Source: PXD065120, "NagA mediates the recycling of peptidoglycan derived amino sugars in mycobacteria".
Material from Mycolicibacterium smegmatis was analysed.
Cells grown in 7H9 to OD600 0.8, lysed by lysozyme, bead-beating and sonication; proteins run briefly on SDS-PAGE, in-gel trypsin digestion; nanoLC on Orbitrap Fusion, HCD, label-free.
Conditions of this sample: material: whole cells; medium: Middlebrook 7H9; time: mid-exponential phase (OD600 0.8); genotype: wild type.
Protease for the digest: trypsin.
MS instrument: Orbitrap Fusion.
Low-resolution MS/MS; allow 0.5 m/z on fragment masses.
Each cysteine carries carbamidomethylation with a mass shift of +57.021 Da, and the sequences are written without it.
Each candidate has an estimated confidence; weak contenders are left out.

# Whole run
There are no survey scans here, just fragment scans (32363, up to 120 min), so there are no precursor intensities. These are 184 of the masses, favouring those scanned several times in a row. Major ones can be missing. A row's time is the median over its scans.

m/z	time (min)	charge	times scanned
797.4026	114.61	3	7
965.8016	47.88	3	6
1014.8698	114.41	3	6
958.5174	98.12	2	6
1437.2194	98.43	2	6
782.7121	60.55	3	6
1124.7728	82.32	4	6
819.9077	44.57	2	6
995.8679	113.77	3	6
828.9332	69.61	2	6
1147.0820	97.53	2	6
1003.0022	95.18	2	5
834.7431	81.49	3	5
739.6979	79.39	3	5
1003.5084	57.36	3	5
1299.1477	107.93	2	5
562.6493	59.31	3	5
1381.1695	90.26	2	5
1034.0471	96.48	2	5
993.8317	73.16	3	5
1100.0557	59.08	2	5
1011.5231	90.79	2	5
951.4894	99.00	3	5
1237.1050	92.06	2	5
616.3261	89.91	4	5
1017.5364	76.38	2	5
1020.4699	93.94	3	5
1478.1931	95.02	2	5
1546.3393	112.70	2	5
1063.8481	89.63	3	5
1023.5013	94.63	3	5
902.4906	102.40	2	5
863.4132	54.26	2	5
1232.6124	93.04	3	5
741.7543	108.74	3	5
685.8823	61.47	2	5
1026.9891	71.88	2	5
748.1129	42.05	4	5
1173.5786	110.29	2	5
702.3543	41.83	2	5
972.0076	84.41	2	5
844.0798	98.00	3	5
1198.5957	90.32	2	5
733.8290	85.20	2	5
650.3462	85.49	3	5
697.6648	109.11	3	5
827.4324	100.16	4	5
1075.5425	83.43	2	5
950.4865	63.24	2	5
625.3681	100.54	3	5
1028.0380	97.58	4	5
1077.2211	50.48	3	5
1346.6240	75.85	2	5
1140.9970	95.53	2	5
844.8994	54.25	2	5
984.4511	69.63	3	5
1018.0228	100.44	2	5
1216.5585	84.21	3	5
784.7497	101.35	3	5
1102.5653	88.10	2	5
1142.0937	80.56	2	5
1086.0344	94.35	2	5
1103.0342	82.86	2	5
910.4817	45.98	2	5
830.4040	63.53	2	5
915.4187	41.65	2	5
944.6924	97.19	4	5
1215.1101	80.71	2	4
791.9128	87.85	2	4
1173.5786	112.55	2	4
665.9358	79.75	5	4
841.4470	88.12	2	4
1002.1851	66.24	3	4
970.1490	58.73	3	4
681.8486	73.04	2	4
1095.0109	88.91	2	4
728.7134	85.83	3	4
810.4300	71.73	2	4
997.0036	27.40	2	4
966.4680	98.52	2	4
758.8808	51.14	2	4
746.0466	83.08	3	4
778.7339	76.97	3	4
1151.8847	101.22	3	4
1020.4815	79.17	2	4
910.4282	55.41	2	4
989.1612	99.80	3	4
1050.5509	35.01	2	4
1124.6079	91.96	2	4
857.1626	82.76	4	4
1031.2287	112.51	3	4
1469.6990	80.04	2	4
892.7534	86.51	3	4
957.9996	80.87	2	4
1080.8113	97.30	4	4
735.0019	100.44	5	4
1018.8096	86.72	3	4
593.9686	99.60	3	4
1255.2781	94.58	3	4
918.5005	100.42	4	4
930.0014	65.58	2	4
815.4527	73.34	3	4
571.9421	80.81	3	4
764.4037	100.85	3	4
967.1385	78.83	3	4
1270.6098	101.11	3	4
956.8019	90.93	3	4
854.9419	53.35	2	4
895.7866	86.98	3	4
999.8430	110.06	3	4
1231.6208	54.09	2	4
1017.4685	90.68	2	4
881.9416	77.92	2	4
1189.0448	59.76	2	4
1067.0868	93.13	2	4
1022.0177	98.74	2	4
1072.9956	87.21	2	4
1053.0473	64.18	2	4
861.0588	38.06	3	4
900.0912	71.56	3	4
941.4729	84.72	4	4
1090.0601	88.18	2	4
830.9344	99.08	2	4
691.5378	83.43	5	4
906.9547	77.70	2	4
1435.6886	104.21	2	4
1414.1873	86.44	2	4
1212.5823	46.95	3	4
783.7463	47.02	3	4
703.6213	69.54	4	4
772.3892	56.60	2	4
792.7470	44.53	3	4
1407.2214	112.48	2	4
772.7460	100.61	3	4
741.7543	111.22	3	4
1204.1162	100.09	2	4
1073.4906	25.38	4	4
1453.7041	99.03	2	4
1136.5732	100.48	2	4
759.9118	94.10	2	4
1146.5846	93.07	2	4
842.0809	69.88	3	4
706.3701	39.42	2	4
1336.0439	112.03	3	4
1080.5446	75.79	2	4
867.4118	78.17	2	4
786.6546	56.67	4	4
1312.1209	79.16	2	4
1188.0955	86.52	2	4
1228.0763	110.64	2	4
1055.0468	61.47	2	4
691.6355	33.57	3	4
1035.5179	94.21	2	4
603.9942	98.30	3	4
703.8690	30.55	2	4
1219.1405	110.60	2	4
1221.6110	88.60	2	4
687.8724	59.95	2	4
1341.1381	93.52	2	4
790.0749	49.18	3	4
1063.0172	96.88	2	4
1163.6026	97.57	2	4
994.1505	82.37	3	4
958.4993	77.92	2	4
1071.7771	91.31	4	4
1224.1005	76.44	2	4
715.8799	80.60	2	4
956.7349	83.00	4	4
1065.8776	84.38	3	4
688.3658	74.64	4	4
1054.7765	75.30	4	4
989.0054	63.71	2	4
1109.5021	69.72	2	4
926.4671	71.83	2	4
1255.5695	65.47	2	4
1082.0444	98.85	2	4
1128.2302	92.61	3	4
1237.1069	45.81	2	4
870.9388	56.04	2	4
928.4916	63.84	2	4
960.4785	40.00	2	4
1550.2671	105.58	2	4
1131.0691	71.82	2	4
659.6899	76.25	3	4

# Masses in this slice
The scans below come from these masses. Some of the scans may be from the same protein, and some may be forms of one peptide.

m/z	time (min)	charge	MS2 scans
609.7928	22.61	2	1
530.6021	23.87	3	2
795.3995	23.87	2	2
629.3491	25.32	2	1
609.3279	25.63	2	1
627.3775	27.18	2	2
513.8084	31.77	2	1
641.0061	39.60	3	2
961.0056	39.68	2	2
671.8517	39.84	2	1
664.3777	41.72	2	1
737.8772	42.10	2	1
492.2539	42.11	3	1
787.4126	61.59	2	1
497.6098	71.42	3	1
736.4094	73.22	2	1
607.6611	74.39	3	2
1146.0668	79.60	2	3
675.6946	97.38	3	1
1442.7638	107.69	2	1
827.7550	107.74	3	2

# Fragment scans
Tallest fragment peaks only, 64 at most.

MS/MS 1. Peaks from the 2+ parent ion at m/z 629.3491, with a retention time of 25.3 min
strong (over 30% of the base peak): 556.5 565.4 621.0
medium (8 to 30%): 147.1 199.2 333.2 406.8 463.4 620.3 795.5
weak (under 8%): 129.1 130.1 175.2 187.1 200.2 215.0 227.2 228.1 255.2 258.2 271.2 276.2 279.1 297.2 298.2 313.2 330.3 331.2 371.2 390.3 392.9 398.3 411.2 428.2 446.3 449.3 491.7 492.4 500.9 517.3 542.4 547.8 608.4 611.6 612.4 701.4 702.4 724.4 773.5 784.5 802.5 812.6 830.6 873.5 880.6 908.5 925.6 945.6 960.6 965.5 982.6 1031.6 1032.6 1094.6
Suggested sequence: RRDELAALGEK, 99%
Source protein: R3H domain-containing protein (MSMEG_6941, A0R7J6)
Ion assignments: y1 at 147.1; y2-H2O at 258.2; y2 at 276.2; b2 at 313.2; y3 at 333.2; b7^2 or y8-H2O^2 at 406.8; b3-NH3 at 411.2; y4 at 446.3; b8^2 at 463.4; y5 at 517.3; b10^2 at 556.5; precursor-H2O^2 at 620.3; y7 at 701.4; y7+i at 702.4; b6-NH3 at 724.4; b7-NH3 at 795.5; y8 at 830.6; b8-NH3 at 908.5; b8 at 925.6; b9-NH3 at 965.5; b9 at 982.6; b10-NH3 at 1094.6

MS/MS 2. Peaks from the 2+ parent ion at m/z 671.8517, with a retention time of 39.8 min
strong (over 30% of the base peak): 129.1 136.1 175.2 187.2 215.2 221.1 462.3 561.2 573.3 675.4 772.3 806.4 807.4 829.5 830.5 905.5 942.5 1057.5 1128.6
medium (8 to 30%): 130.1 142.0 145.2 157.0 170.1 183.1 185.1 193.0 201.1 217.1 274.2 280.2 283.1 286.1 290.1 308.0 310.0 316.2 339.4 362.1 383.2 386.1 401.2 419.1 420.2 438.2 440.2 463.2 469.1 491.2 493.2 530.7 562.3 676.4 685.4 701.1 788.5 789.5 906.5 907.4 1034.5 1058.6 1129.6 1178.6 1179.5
Suggested sequence: TLADLGAQPTAER, 99%
Source protein: Putative S-adenosyl-L-methionine-dependent methyltransferase MSMEG_1480/MSMEI_1444 (MSMEG_1480, A0QSH4)
Ion assignments: y1 at 175.2; a2 at 187.2; b2 at 215.2; b3 at 286.1; b4-H2O at 383.2; b4 at 401.2; y5 at 573.3; y7 at 772.3; y8 at 829.5; y8+i at 830.5; y9 at 942.5; y10 at 1057.5; y10+i at 1058.6; y11 at 1128.6; y11+i at 1129.6

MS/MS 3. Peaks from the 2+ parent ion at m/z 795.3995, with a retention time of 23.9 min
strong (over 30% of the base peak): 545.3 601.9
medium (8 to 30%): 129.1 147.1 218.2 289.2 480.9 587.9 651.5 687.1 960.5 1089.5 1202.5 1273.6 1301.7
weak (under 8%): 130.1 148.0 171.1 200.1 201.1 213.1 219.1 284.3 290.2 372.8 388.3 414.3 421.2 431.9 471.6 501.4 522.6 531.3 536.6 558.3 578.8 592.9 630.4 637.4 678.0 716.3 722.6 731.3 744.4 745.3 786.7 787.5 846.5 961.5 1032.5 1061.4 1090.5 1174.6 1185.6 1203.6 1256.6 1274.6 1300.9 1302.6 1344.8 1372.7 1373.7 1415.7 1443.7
Suggested sequence: RTYHGETDELVAAK, 99%
Source protein: Triosephosphate isomerase (tpiA, A0QWW4)
Ion assignments: a1 or y1-H2O at 129.1; y1 at 147.1; y2-H2O at 200.1; y2 at 218.2; y3 at 289.2; y4 at 388.3; b8^2 at 480.9; y5 at 501.4; b9^2 at 545.3; b4 at 558.3; b10^2 at 601.9; y6 at 630.4; b11^2 at 651.5; b12^2 at 687.1; b6 at 744.4; b6+i at 745.3; b8 at 960.5; b8+i at 961.5; y10 at 1032.5; b9 at 1089.5; b9+i at 1090.5; a10 at 1174.6; b10-NH3 at 1185.6; b10 at 1202.5; b10+i at 1203.6; a11 at 1273.6; b11 at 1301.7; b11+i at 1302.6; b12 at 1372.7; b12+i at 1373.7; b13 at 1443.7

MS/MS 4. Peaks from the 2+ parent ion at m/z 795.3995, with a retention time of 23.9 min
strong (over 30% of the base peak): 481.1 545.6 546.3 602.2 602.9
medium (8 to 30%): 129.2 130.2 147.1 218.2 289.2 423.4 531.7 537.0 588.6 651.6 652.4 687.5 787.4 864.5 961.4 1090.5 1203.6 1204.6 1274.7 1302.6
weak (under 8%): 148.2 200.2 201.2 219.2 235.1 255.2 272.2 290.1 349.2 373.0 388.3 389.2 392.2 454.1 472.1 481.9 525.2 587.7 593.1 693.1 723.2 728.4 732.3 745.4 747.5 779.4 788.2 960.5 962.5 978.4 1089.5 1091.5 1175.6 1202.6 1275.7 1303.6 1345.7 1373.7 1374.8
Same precursor as scan 3 and at about the same time. Recurring here: scan 3's b9^2, b10, b10^2, b11^2, y1, y2, y3 and y4.
Suggested sequence: RTYHGETDELVAAK, 99%
Source protein: Triosephosphate isomerase (tpiA, A0QWW4)
Ion assignments: a1 or y1-H2O at 129.2; y1 at 147.1; y2-H2O at 200.2; y2 at 218.2; y3-NH3 at 272.2; y3 at 289.2; y4 at 388.3; b7^2 at 423.4; b8^2 at 481.1; b9^2 at 545.6; b10^2 at 602.2; b11^2 at 651.6; y7-NH3 at 728.4; y7 at 745.4; b8 at 960.5; b9 at 1089.5; b10 at 1202.6

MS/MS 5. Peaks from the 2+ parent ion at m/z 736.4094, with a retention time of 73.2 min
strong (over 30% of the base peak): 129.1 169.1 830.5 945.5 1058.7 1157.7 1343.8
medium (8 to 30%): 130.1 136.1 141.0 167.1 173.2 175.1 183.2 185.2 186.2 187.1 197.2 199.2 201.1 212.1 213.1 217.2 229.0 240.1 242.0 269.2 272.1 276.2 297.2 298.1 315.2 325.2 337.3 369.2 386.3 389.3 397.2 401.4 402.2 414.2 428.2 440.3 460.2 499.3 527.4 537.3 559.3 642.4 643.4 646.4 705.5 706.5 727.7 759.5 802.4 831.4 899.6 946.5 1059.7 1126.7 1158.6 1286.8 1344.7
Suggested sequence: KGEVLDALQELTR, 99%
Source protein: R3H domain-containing protein (MSMEG_6941, A0R7J6)
Ion assignments: b2-NH3 at 169.1; y1 at 175.1; b2 at 186.2; y2 at 276.2; b3-H2O at 297.2; b3-NH3 at 298.1; b3 at 315.2; a4 at 386.3; y3 at 389.3; b4-NH3 at 397.2; b4 at 414.2; a5 at 499.3; b5 at 527.4; b6 at 642.4; b6+i at 643.4; y5 at 646.4; y6 at 759.5; y7 at 830.5; y7+i at 831.4; y8 at 945.5; y8+i at 946.5; y9 at 1058.7; y9+i at 1059.7; y10 at 1157.7; y10+i at 1158.6; y11 at 1286.8; y12 at 1343.8; y12+i at 1344.7

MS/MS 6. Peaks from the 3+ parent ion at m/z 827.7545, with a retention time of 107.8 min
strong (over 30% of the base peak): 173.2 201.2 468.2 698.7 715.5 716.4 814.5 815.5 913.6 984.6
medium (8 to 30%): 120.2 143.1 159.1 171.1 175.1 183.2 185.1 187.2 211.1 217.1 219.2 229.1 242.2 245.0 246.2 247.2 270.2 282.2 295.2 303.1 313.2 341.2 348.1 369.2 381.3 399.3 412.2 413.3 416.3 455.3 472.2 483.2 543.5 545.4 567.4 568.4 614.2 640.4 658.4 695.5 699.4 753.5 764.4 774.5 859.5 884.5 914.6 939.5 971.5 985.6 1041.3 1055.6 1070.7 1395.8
Suggested sequence: RLMAAEQERMLLEGFEAHPPR, 55%
Source protein: Major facilitator superfamily MFS_1 (MSMEI_4644, I7FQQ7), if the peptide is right
Ion assignments: imm F at 120.2; y1 at 175.1; y3^2 at 185.1; b3^2 at 201.2; a2 at 242.2; b2 at 270.2; y3 at 369.2; b4-NH3 at 455.3; b4 at 472.2; b9^2 or b5 at 543.5; y12^2 at 698.7; y18^2 at 1041.3

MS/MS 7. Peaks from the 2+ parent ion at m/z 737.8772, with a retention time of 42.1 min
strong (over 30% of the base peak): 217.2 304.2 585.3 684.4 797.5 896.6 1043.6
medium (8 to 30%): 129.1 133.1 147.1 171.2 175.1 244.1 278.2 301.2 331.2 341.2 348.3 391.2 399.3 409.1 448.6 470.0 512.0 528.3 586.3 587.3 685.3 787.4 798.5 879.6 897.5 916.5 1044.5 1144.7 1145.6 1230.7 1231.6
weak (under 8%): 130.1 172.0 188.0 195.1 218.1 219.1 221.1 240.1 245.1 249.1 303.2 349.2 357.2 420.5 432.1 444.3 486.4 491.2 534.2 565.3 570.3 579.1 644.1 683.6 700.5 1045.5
Suggested sequence: LGCTFVIVGHSER, 99%
Source protein: Triosephosphate isomerase (tpiA, A0QWW4)
Ion assignments: b2 at 171.2; y1 at 175.1; a3 at 303.2; y2 at 304.2; b3 at 331.2; y3 at 391.2; y7^2 at 399.3; b4 at 432.1; y4 at 528.3; y5 at 585.3; y5+i at 586.3; y6 at 684.4; y6+i at 685.3; y7 at 797.5; y7+i at 798.5; y8-NH3 at 879.6; y8 at 896.6; y8+i at 897.5; y9 at 1043.6; y9+i at 1044.5; y10 at 1144.7; y10+i at 1145.6

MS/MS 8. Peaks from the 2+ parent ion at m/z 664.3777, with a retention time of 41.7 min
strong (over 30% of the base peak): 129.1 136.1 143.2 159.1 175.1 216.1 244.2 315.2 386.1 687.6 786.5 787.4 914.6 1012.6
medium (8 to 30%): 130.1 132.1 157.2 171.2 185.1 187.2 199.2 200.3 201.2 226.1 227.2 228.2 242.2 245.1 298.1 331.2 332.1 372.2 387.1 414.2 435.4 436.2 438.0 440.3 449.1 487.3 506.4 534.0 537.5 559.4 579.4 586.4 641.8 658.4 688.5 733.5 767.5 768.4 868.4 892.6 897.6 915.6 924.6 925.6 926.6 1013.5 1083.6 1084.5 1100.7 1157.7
Suggested sequence: GLGWQVTVRPSK, 90%; alternatively GLGWQVTVRSPK, 10%
Two adjacent residues could be the other way round.
Source protein: Putative S-adenosyl-L-methionine-dependent methyltransferase MSMEG_1480/MSMEI_1444 (MSMEG_1480, A0QSH4)
Ion assignments under the best match: y1-H2O at 129.1; a2 at 143.2; imm W at 159.1; b2 at 171.2; b3 at 228.2; y3 at 331.2; b4 at 414.2; y4 at 487.3; y10^2 at 579.4; y5 at 586.4; y6 at 687.6; y6+i at 688.5; y7 at 786.5; y7+i at 787.4; y8-NH3 at 897.6; y8 at 914.6; y8+i at 915.6; y9-NH3 at 1083.6; y9-NH3+i at 1084.5; y9 at 1100.7; y10 at 1157.7

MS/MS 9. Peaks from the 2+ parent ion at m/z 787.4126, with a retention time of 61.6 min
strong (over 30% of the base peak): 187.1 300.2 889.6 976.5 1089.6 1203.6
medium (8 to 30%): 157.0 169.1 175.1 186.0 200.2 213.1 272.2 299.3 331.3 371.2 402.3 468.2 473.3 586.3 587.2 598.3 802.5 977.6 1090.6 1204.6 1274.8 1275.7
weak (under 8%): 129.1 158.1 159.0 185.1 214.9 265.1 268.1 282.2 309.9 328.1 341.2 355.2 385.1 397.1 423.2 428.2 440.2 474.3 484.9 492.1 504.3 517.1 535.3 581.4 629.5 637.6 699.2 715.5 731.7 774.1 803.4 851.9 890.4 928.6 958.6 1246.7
Suggested sequence: GELANLSSSEIAAGVR, 99%
Source protein: Triosephosphate isomerase (tpiA, A0QWW4)
Ion assignments: y1-H2O at 157.0; a2 at 159.0; b2-H2O at 169.1; y1 at 175.1; b2 at 187.1; a3 at 272.2; b3-H2O at 282.2; b3 at 300.2; y3 at 331.3; b4 at 371.2; y4 at 402.3; b5-NH3 at 468.2; y5 at 473.3; y5+i at 474.3; b6-NH3 at 581.4; y6 at 586.3; b6 at 598.3; y7 at 715.5; y8 at 802.5; y8+i at 803.4; y9 at 889.6; y9+i at 890.4; y10-H2O at 958.6; y10 at 976.5; y10+i at 977.6; y11 at 1089.6; y11+i at 1090.6; y12 at 1203.6; y12+i at 1204.6; y13 at 1274.8; y13+i at 1275.7

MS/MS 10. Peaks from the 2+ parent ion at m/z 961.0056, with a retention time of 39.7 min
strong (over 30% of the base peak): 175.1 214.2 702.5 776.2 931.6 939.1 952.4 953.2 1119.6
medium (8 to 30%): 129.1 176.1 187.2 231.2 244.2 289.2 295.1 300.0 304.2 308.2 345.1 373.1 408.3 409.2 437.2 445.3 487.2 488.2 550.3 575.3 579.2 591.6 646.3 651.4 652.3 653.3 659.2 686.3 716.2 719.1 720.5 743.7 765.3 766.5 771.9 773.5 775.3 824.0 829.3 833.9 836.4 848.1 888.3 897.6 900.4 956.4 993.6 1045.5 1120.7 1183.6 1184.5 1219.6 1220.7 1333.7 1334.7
Suggested sequence: IGHEIAVIDRDATAFHR, 99%
Source protein: Trk system potassium uptake protein TrkA (MSMEG_2771, A0QW14)
Ion assignments: y1 at 175.1; y2-NH3 at 295.1; b3 at 308.2; b4 at 437.2; y8^2 at 487.2; b5 at 550.3; y12^2 at 686.3; y6 at 702.5; b7 at 720.5; precursor-H2O^2 at 952.4; y8-NH3 at 956.4; y10-H2O at 1183.6; b11 at 1219.6; b11+i at 1220.7

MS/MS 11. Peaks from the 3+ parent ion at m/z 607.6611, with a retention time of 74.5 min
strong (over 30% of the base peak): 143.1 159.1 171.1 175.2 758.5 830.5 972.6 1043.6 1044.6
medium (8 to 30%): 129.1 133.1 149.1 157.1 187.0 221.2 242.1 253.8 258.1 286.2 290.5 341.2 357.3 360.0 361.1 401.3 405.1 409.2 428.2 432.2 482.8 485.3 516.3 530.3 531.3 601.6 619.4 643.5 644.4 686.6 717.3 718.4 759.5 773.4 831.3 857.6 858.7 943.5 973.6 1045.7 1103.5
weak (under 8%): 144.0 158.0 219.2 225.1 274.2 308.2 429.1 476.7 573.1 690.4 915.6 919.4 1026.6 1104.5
Suggested sequence: HGLTPIVCIGEQLEVR, 99%
Source protein: Triosephosphate isomerase (tpiA, A0QWW4)
Ion assignments: y1-H2O at 157.1; y1 at 175.2; b5^2 at 253.8; y2 at 274.2; b3 at 308.2; b7^2 at 360.0; b4 at 409.2; b6 at 619.4; y5 at 644.4; a7 at 690.4; y6 at 773.4; y7 at 830.5; y8 at 943.5; y9 at 1103.5; y9+i at 1104.5

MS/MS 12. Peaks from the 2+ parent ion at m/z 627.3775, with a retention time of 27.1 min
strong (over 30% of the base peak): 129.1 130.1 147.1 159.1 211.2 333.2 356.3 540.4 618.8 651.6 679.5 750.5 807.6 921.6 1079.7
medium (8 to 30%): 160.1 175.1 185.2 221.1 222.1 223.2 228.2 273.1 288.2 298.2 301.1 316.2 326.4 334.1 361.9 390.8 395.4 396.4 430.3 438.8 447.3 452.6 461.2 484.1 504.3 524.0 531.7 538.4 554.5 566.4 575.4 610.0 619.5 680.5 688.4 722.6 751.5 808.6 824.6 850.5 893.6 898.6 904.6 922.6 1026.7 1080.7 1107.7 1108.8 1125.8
Suggested sequence: ARKPLIAGNWK, 99%
Source protein: Triosephosphate isomerase (tpiA, A0QWW4)
Ion assignments: y1-H2O at 129.1; y1 at 147.1; imm W at 159.1; b2-NH3 at 211.2; b2 at 228.2; y5^2 at 288.2; y2-NH3 at 316.2; y2 at 333.2; b3 at 356.3; y3-NH3 at 430.3; y3 at 447.3; y4 at 504.3; a5 at 538.4; b10^2 at 554.5; b5 at 566.4; y5 at 575.4; precursor-H2O^2 at 618.8; b6 at 679.5; b6+i at 680.5; y6 at 688.4; a7 at 722.6; b7 at 750.5; b7+i at 751.5; b8 at 807.6; b8+i at 808.6; a9 at 893.6; y8 at 898.6; b9-NH3 at 904.6; b9 at 921.6; b9+i at 922.6; y9 at 1026.7; b10 at 1107.7; b10+i at 1108.8

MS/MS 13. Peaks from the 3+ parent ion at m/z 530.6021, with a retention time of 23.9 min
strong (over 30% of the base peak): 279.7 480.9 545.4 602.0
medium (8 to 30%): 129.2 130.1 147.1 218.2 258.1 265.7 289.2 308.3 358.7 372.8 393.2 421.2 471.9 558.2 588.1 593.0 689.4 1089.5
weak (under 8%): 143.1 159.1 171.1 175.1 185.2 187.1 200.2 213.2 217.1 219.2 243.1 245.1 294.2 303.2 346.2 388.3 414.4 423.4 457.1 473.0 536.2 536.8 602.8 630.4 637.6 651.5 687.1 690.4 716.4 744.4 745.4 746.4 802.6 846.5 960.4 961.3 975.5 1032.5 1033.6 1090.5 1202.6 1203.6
The same neutral mass as scan 3, in a different charge state and at about the same time. Shared peaks include that scan's b11^2, b12^2, y1, y2, y3, y4, y6 and y10.
Suggested sequence: RTYHGETDELVAAK, 99%
Source protein: Triosephosphate isomerase (tpiA, A0QWW4)
Ion assignments: a1 at 129.2; y1 at 147.1; y2-H2O at 200.2; y2 at 218.2; b2 at 258.1; b4^2 at 279.7; y3 at 289.2; b5^2 at 308.3; b6^2 at 372.8; y4 at 388.3; a3 at 393.2; b3 at 421.2; b7^2 at 423.4; b8-H2O^2 at 471.9; b8^2 at 480.9; b9^2 at 545.4; b4 at 558.2; b10-H2O^2 at 593.0; b10^2 at 602.0; y6 at 630.4; b11^2 at 651.5; b12^2 at 687.1; b6 at 744.4; y7 at 745.4; y7+i at 746.4; y8 at 846.5; b8 at 960.4; b8+i at 961.3; y9 at 975.5; y10 at 1032.5; y10+i at 1033.6; b9 at 1089.5; b9+i at 1090.5; b10 at 1202.6; b10+i at 1203.6

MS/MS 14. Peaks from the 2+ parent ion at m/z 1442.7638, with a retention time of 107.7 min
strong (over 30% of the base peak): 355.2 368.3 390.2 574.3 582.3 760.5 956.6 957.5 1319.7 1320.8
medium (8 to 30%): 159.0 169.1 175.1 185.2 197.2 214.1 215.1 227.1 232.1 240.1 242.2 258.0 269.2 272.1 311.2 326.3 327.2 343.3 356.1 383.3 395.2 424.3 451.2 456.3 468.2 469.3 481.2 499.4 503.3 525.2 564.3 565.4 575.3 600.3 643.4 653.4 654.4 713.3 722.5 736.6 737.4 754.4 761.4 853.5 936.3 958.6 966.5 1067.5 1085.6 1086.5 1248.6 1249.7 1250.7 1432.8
Suggested sequence: GSLAGLTPEQIGQTVIAYEPVWAIGTGR, 99%
Source protein: Triosephosphate isomerase (tpiA, A0QWW4)
Ion assignments: imm W at 159.0; y1 at 175.1; y2-H2O at 214.1; y2-NH3 at 215.1; y2 at 232.1; b3-H2O at 240.1; b3 at 258.0; b4-H2O at 311.2; b5-H2O at 368.3; y4 at 390.2; b6-H2O at 481.2; b6 at 499.4; y5 at 503.3; y6 at 574.3; y6+i at 575.3; b7-H2O at 582.3; b7 at 600.3; y7 at 760.5; y7+i at 761.4; y9 at 956.6; y9+i at 957.5; b11 at 1067.5; y10 at 1085.6; y10+i at 1086.5; y11 at 1248.6; y11+i at 1249.7; y12 at 1319.7; y12+i at 1320.8; y13 at 1432.8

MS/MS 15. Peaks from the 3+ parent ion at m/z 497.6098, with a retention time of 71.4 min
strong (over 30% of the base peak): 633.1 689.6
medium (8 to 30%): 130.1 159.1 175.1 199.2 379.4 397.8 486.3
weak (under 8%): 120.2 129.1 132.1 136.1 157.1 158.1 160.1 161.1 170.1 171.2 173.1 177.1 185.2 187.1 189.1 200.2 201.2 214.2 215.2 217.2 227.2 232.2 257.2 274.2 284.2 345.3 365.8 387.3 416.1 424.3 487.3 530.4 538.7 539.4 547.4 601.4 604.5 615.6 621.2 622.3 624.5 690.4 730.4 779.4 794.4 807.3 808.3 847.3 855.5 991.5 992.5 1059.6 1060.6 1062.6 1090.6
Suggested sequence: ILGMGFDRDVLVR, 99%
Source protein: Trk system potassium uptake protein TrkA (MSMEG_2771, A0QW14)
Ion assignments: imm F at 120.2; y1-NH3 at 158.1; y1 at 175.1; a2 at 199.2; b2 at 227.2; y2-NH3 at 257.2; y2 at 274.2; b3 at 284.2; y6^2 at 379.4; y4 at 486.3; y10^2 at 604.5; y11^2 at 633.1; y12^2 at 689.6

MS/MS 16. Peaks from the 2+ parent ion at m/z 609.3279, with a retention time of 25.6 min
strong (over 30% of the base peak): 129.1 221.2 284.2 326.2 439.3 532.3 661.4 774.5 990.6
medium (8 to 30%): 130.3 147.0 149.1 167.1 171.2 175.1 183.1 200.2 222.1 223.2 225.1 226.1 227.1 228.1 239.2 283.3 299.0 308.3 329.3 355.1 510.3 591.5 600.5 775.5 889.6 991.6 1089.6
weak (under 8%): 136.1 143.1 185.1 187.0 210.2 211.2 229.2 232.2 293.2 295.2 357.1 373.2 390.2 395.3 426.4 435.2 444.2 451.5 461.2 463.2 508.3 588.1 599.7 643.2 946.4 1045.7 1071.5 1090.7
Suggested sequence: KVTDLEAATGGR, 99%
Source protein: Trk system potassium uptake protein TrkA (MSMEG_2771, A0QW14)
Ion assignments: y1 at 175.1; a2 at 200.2; b2-H2O at 210.2; b2-NH3 at 211.2; y2 at 232.2; b3 at 329.3; y4-NH3 at 373.2; y4 at 390.2; b4-H2O at 426.4; y5 at 461.2; y6 at 532.3; precursor-H2O^2 at 600.5; y7 at 661.4; y8 at 774.5; y8+i at 775.5; y9 at 889.6; y10 at 990.6; y10+i at 991.6; y11-H2O at 1071.5; y11 at 1089.6; y11+i at 1090.7

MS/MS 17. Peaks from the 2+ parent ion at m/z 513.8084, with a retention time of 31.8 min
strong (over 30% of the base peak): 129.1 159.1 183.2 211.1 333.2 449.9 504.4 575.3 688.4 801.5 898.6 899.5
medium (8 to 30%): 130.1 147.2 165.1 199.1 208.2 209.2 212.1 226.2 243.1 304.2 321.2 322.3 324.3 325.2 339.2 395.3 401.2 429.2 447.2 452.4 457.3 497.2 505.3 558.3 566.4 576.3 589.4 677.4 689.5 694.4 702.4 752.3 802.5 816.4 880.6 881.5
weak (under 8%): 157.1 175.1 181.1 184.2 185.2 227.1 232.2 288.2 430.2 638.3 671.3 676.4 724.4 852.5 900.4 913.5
Against scan 12, the neutral mass is about 227.14 Da lighter. Shared peaks include scan 12's y1, y2, y3, y4, y5, y5^2, y6 and y8. Moved by the same mass: scan 12's b5 to 339.2 (b3 here), b6 to 452.4 (b4 here), b9 to 694.4 (b7 here), b10 to 880.6 (b8 here).
Suggested sequence: KPLIAGNWK, 99%
Source protein: Triosephosphate isomerase (tpiA, A0QWW4)
Ion assignments: y1-H2O at 129.1; y1 at 147.2; imm W at 159.1; b2-H2O at 208.2; b2-NH3 at 209.2; b2 at 226.2; y5^2 at 288.2; b3-H2O at 321.2; y2 at 333.2; b3 at 339.2; y3-H2O at 429.2; y3 at 447.2; y8^2 at 449.9; b4 at 452.4; y4 at 504.4; y5-NH3 at 558.3; y5 at 575.3; y5+i at 576.3; y6-NH3 at 671.3; b7-H2O at 676.4; b7-NH3 at 677.4; y6 at 688.4; y6+i at 689.5; b7 at 694.4; y7 at 801.5; y7+i at 802.5; a8 at 852.5; b8 at 880.6; y8 at 898.6; y8+i at 899.5

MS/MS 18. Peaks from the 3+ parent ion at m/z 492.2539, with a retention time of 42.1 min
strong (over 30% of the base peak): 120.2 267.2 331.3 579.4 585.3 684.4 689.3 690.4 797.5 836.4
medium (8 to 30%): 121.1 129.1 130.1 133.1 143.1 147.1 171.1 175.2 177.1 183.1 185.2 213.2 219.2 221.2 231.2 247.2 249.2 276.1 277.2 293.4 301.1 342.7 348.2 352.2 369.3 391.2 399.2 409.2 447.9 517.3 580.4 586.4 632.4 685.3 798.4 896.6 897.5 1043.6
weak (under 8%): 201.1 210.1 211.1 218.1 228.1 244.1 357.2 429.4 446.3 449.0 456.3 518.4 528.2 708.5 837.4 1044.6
The same neutral mass as scan 7, in a different charge state and at about the same time. Recurring here: scan 7's y3, y4, y5, y6, y7, y7^2, y8 and y9.
Suggested sequence: LGCTFVIVGHSER, 99%
Source protein: Triosephosphate isomerase (tpiA, A0QWW4)
Ion assignments: imm F at 120.2; a2 at 143.1; b2 at 171.1; y1 at 175.2; y5^2 at 293.4; b3 at 331.3; y6^2 at 342.7; y3 at 391.2; y7^2 at 399.2; y4 at 528.2; b5 at 579.4; b5+i at 580.4; y5 at 585.3; y6 at 684.4; y6+i at 685.3; y7 at 797.5; y7+i at 798.4; y8 at 896.6; y8+i at 897.5; y9 at 1043.6; y9+i at 1044.6

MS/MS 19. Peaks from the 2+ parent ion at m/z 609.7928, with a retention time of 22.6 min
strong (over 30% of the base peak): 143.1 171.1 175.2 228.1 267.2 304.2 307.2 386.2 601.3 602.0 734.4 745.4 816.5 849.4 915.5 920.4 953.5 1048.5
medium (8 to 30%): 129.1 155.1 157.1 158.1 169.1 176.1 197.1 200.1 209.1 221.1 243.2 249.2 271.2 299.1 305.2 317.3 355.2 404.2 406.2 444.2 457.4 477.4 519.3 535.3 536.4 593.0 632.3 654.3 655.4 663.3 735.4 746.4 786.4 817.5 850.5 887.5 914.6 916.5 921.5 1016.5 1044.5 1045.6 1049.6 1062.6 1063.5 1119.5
Suggested sequence: VAGAADAQEVCK, 99%
Source protein: Triosephosphate isomerase (tpiA, A0QWW4)
Ion assignments: y1-H2O at 129.1; a2 at 143.1; b2 at 171.1; a3 at 200.1; b3 at 228.1; a4 at 271.2; b4 at 299.1; y2 at 307.2; y3 at 406.2; y4 at 535.3; y4+i at 536.4; precursor-H2O^2 at 601.3; y5 at 663.3; y6 at 734.4; y6+i at 735.4; y7 at 849.4; y7+i at 850.5; y8 at 920.4; y8+i at 921.5; a11 at 1044.5; y10 at 1048.5; y10+i at 1049.6; y11 at 1119.5

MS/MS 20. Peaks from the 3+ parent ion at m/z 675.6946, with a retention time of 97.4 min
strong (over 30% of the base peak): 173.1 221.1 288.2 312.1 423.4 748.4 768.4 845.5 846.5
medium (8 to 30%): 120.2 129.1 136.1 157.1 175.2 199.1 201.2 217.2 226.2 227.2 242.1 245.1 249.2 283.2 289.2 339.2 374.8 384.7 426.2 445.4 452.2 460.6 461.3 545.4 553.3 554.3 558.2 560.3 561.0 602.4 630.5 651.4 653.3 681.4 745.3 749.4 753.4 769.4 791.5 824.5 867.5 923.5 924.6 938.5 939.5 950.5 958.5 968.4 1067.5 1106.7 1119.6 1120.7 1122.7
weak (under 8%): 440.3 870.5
Suggested sequence: YFDKVDVTVIPPFTDLR, 99%
Source protein: Triosephosphate isomerase (tpiA, A0QWW4)
Ion assignments: imm F at 120.2; imm Y at 136.1; y1-H2O at 157.1; y1 at 175.2; a2 at 283.2; y2 at 288.2; y6^2 at 374.8; b6^2 at 384.7; y7^2 at 423.4; b3 at 426.2; b11-H2O^2 at 630.5; y5 at 651.4; b5 at 653.3; y6 at 748.4; y6+i at 749.4; b6 at 768.4; b6+i at 769.4; y7 at 845.5; y7+i at 846.5; b7 at 867.5; b8-H2O at 950.5; y8 at 958.5; b8 at 968.4; b9 at 1067.5

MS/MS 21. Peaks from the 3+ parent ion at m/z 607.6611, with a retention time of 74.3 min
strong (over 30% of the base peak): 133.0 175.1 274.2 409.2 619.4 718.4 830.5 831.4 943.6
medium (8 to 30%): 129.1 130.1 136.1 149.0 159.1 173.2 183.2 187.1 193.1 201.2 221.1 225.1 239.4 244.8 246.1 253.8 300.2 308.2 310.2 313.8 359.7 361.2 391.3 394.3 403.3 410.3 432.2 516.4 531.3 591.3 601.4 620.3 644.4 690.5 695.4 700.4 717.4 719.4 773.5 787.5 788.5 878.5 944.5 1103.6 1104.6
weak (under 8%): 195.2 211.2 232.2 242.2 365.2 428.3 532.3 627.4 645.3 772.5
Same precursor as scan 11 and at about the same time. Recurring here: scan 11's b7^2, y1, y2, y5, y6, y7, y8 and y9.
Suggested sequence: HGLTPIVCIGEQLEVR, 99%
Source protein: Triosephosphate isomerase (tpiA, A0QWW4)
Ion assignments: y1 at 175.1; b2 at 195.2; b5^2 at 253.8; y2 at 274.2; b3 at 308.2; b6^2 at 310.2; b7^2 at 359.7; b4-H2O at 391.3; y3 at 403.3; b4 at 409.2; b4+i at 410.3; y4 at 516.4; b6-H2O at 601.4; b6 at 619.4; b6+i at 620.3; y5-NH3 at 627.4; y5 at 644.4; y5+i at 645.3; a7 at 690.5; b7 at 718.4; b7+i at 719.4; y6 at 773.5; y7 at 830.5; y7+i at 831.4; b8 at 878.5; y8 at 943.6; y8+i at 944.5; y9 at 1103.6; y9+i at 1104.6

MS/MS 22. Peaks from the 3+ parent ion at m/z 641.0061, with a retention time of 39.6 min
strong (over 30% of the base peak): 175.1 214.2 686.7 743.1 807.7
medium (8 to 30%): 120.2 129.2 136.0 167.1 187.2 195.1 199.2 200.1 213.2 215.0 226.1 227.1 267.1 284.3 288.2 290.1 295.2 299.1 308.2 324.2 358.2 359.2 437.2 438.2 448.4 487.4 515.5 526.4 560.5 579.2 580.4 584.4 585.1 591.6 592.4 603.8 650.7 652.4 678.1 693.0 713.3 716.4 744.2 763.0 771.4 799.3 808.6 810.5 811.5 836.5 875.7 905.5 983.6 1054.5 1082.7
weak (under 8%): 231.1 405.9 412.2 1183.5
The same neutral mass as scan 10, at another charge and at about the same time. Recurring here: that scan's b3, b4, y1, y8^2 and y12^2.
Suggested sequence: IGHEIAVIDRDATAFHR, 90%
Source protein: Trk system potassium uptake protein TrkA (MSMEG_2771, A0QW14)
Ion assignments: imm F at 120.2; y1 at 175.1; b3-H2O at 290.1; y2-NH3 at 295.2; b3 at 308.2; b4 at 437.2; y8^2 at 487.4; y11^2 at 650.7; y12^2 at 686.7; y13^2 at 743.1; y14^2 at 807.7; y10-H2O at 1183.5

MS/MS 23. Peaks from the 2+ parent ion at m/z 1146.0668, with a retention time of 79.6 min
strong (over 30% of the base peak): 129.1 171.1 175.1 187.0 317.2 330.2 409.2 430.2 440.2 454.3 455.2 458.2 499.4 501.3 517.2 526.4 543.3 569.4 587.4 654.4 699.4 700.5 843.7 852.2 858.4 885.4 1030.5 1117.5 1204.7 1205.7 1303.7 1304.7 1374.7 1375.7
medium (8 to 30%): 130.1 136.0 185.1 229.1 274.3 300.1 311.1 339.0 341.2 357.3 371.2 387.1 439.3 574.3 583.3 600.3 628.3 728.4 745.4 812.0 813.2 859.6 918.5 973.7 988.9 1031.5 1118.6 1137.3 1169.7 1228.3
Suggested sequence: AGIEEAGAFAAVSSGDNSNIIAAR, 99%
Source protein: Trk system potassium uptake protein TrkA (MSMEG_2771, A0QW14)
Ion assignments: b2 at 129.1; y1 at 175.1; y2-NH3 at 229.1; y3-NH3 at 300.1; y3 at 317.2; b4 at 371.2; y4 at 430.2; y5 or a6 at 543.3; a7 at 600.3; b7 at 628.3; b8 at 699.4; y8 at 858.4; y8+i at 859.6; y9 at 973.7; y10 at 1030.5; y11 at 1117.5; y11+i at 1118.6; precursor-H2O^2 at 1137.3; y12 at 1204.7; y12+i at 1205.7; y13 at 1303.7; y14 at 1374.7; y14+i at 1375.7

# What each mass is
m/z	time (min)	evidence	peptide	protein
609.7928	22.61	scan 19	VAGAADAQEVCK	tpiA
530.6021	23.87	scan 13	RTYHGETDELVAAK	tpiA
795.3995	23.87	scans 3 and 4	RTYHGETDELVAAK	tpiA
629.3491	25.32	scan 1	RRDELAALGEK	R3H domain-containing protein (A0R7J6)
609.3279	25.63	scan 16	KVTDLEAATGGR	Trk system potassium uptake protein TrkA (A0QW14)
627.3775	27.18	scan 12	ARKPLIAGNWK	tpiA
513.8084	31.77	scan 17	KPLIAGNWK	tpiA
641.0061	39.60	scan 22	IGHEIAVIDRDATAFHR	Trk system potassium uptake protein TrkA (A0QW14)
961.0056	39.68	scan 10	IGHEIAVIDRDATAFHR	Trk system potassium uptake protein TrkA (A0QW14)
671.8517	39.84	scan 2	TLADLGAQPTAER	MSMEG_1480
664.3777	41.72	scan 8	GLGWQVTVRPSK	MSMEG_1480
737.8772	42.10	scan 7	LGCTFVIVGHSER	tpiA
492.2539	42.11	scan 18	LGCTFVIVGHSER	tpiA
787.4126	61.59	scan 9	GELANLSSSEIAAGVR	tpiA
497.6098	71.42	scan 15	ILGMGFDRDVLVR	Trk system potassium uptake protein TrkA (A0QW14)
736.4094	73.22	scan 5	KGEVLDALQELTR	R3H domain-containing protein (A0R7J6)
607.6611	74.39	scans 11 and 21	HGLTPIVCIGEQLEVR	tpiA
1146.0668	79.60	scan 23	AGIEEAGAFAAVSSGDNSNIIAAR	Trk system potassium uptake protein TrkA (A0QW14)
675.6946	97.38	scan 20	YFDKVDVTVIPPFTDLR	tpiA
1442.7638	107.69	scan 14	GSLAGLTPEQIGQTVIAYEPVWAIGTGR	tpiA
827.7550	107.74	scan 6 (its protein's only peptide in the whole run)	RLMAAEQERMLLEGFEAHPPR (uncertain)	Major facilitator superfamily MFS_1 (I7FQQ7), if the peptide is right (rests on one peptide)

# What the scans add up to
- Scans 1 and 5: 2 peptides of R3H domain-containing protein (MSMEG_6941, A0R7J6). These scans cover residues 84-96 and 120-130 of its 183 residues.
- Scans 2 and 8: 2 peptides of Putative S-adenosyl-L-methionine-dependent methyltransferase MSMEG_1480/MSMEI_1444 (MSMEG_1480, A0QSH4). These scans cover residues 138-150 and 258-269 of its 298 residues.
- Scans 3, 4, 7, 9, 11, 12, 13, 14, 17, 18, 19, 20 and 21: 9 peptides of Triosephosphate isomerase (tpiA, A0QWW4). These scans cover residues 2-12, 35-51, 91-117, 124-139, 154-193 and 197-212 of its 261 residues.
- Scans 10, 15, 16, 22 and 23: 4 peptides of Trk system potassium uptake protein TrkA (MSMEG_2771, A0QW14). These scans cover residues 22-38, 48-84 and 161-172 of its 224 residues.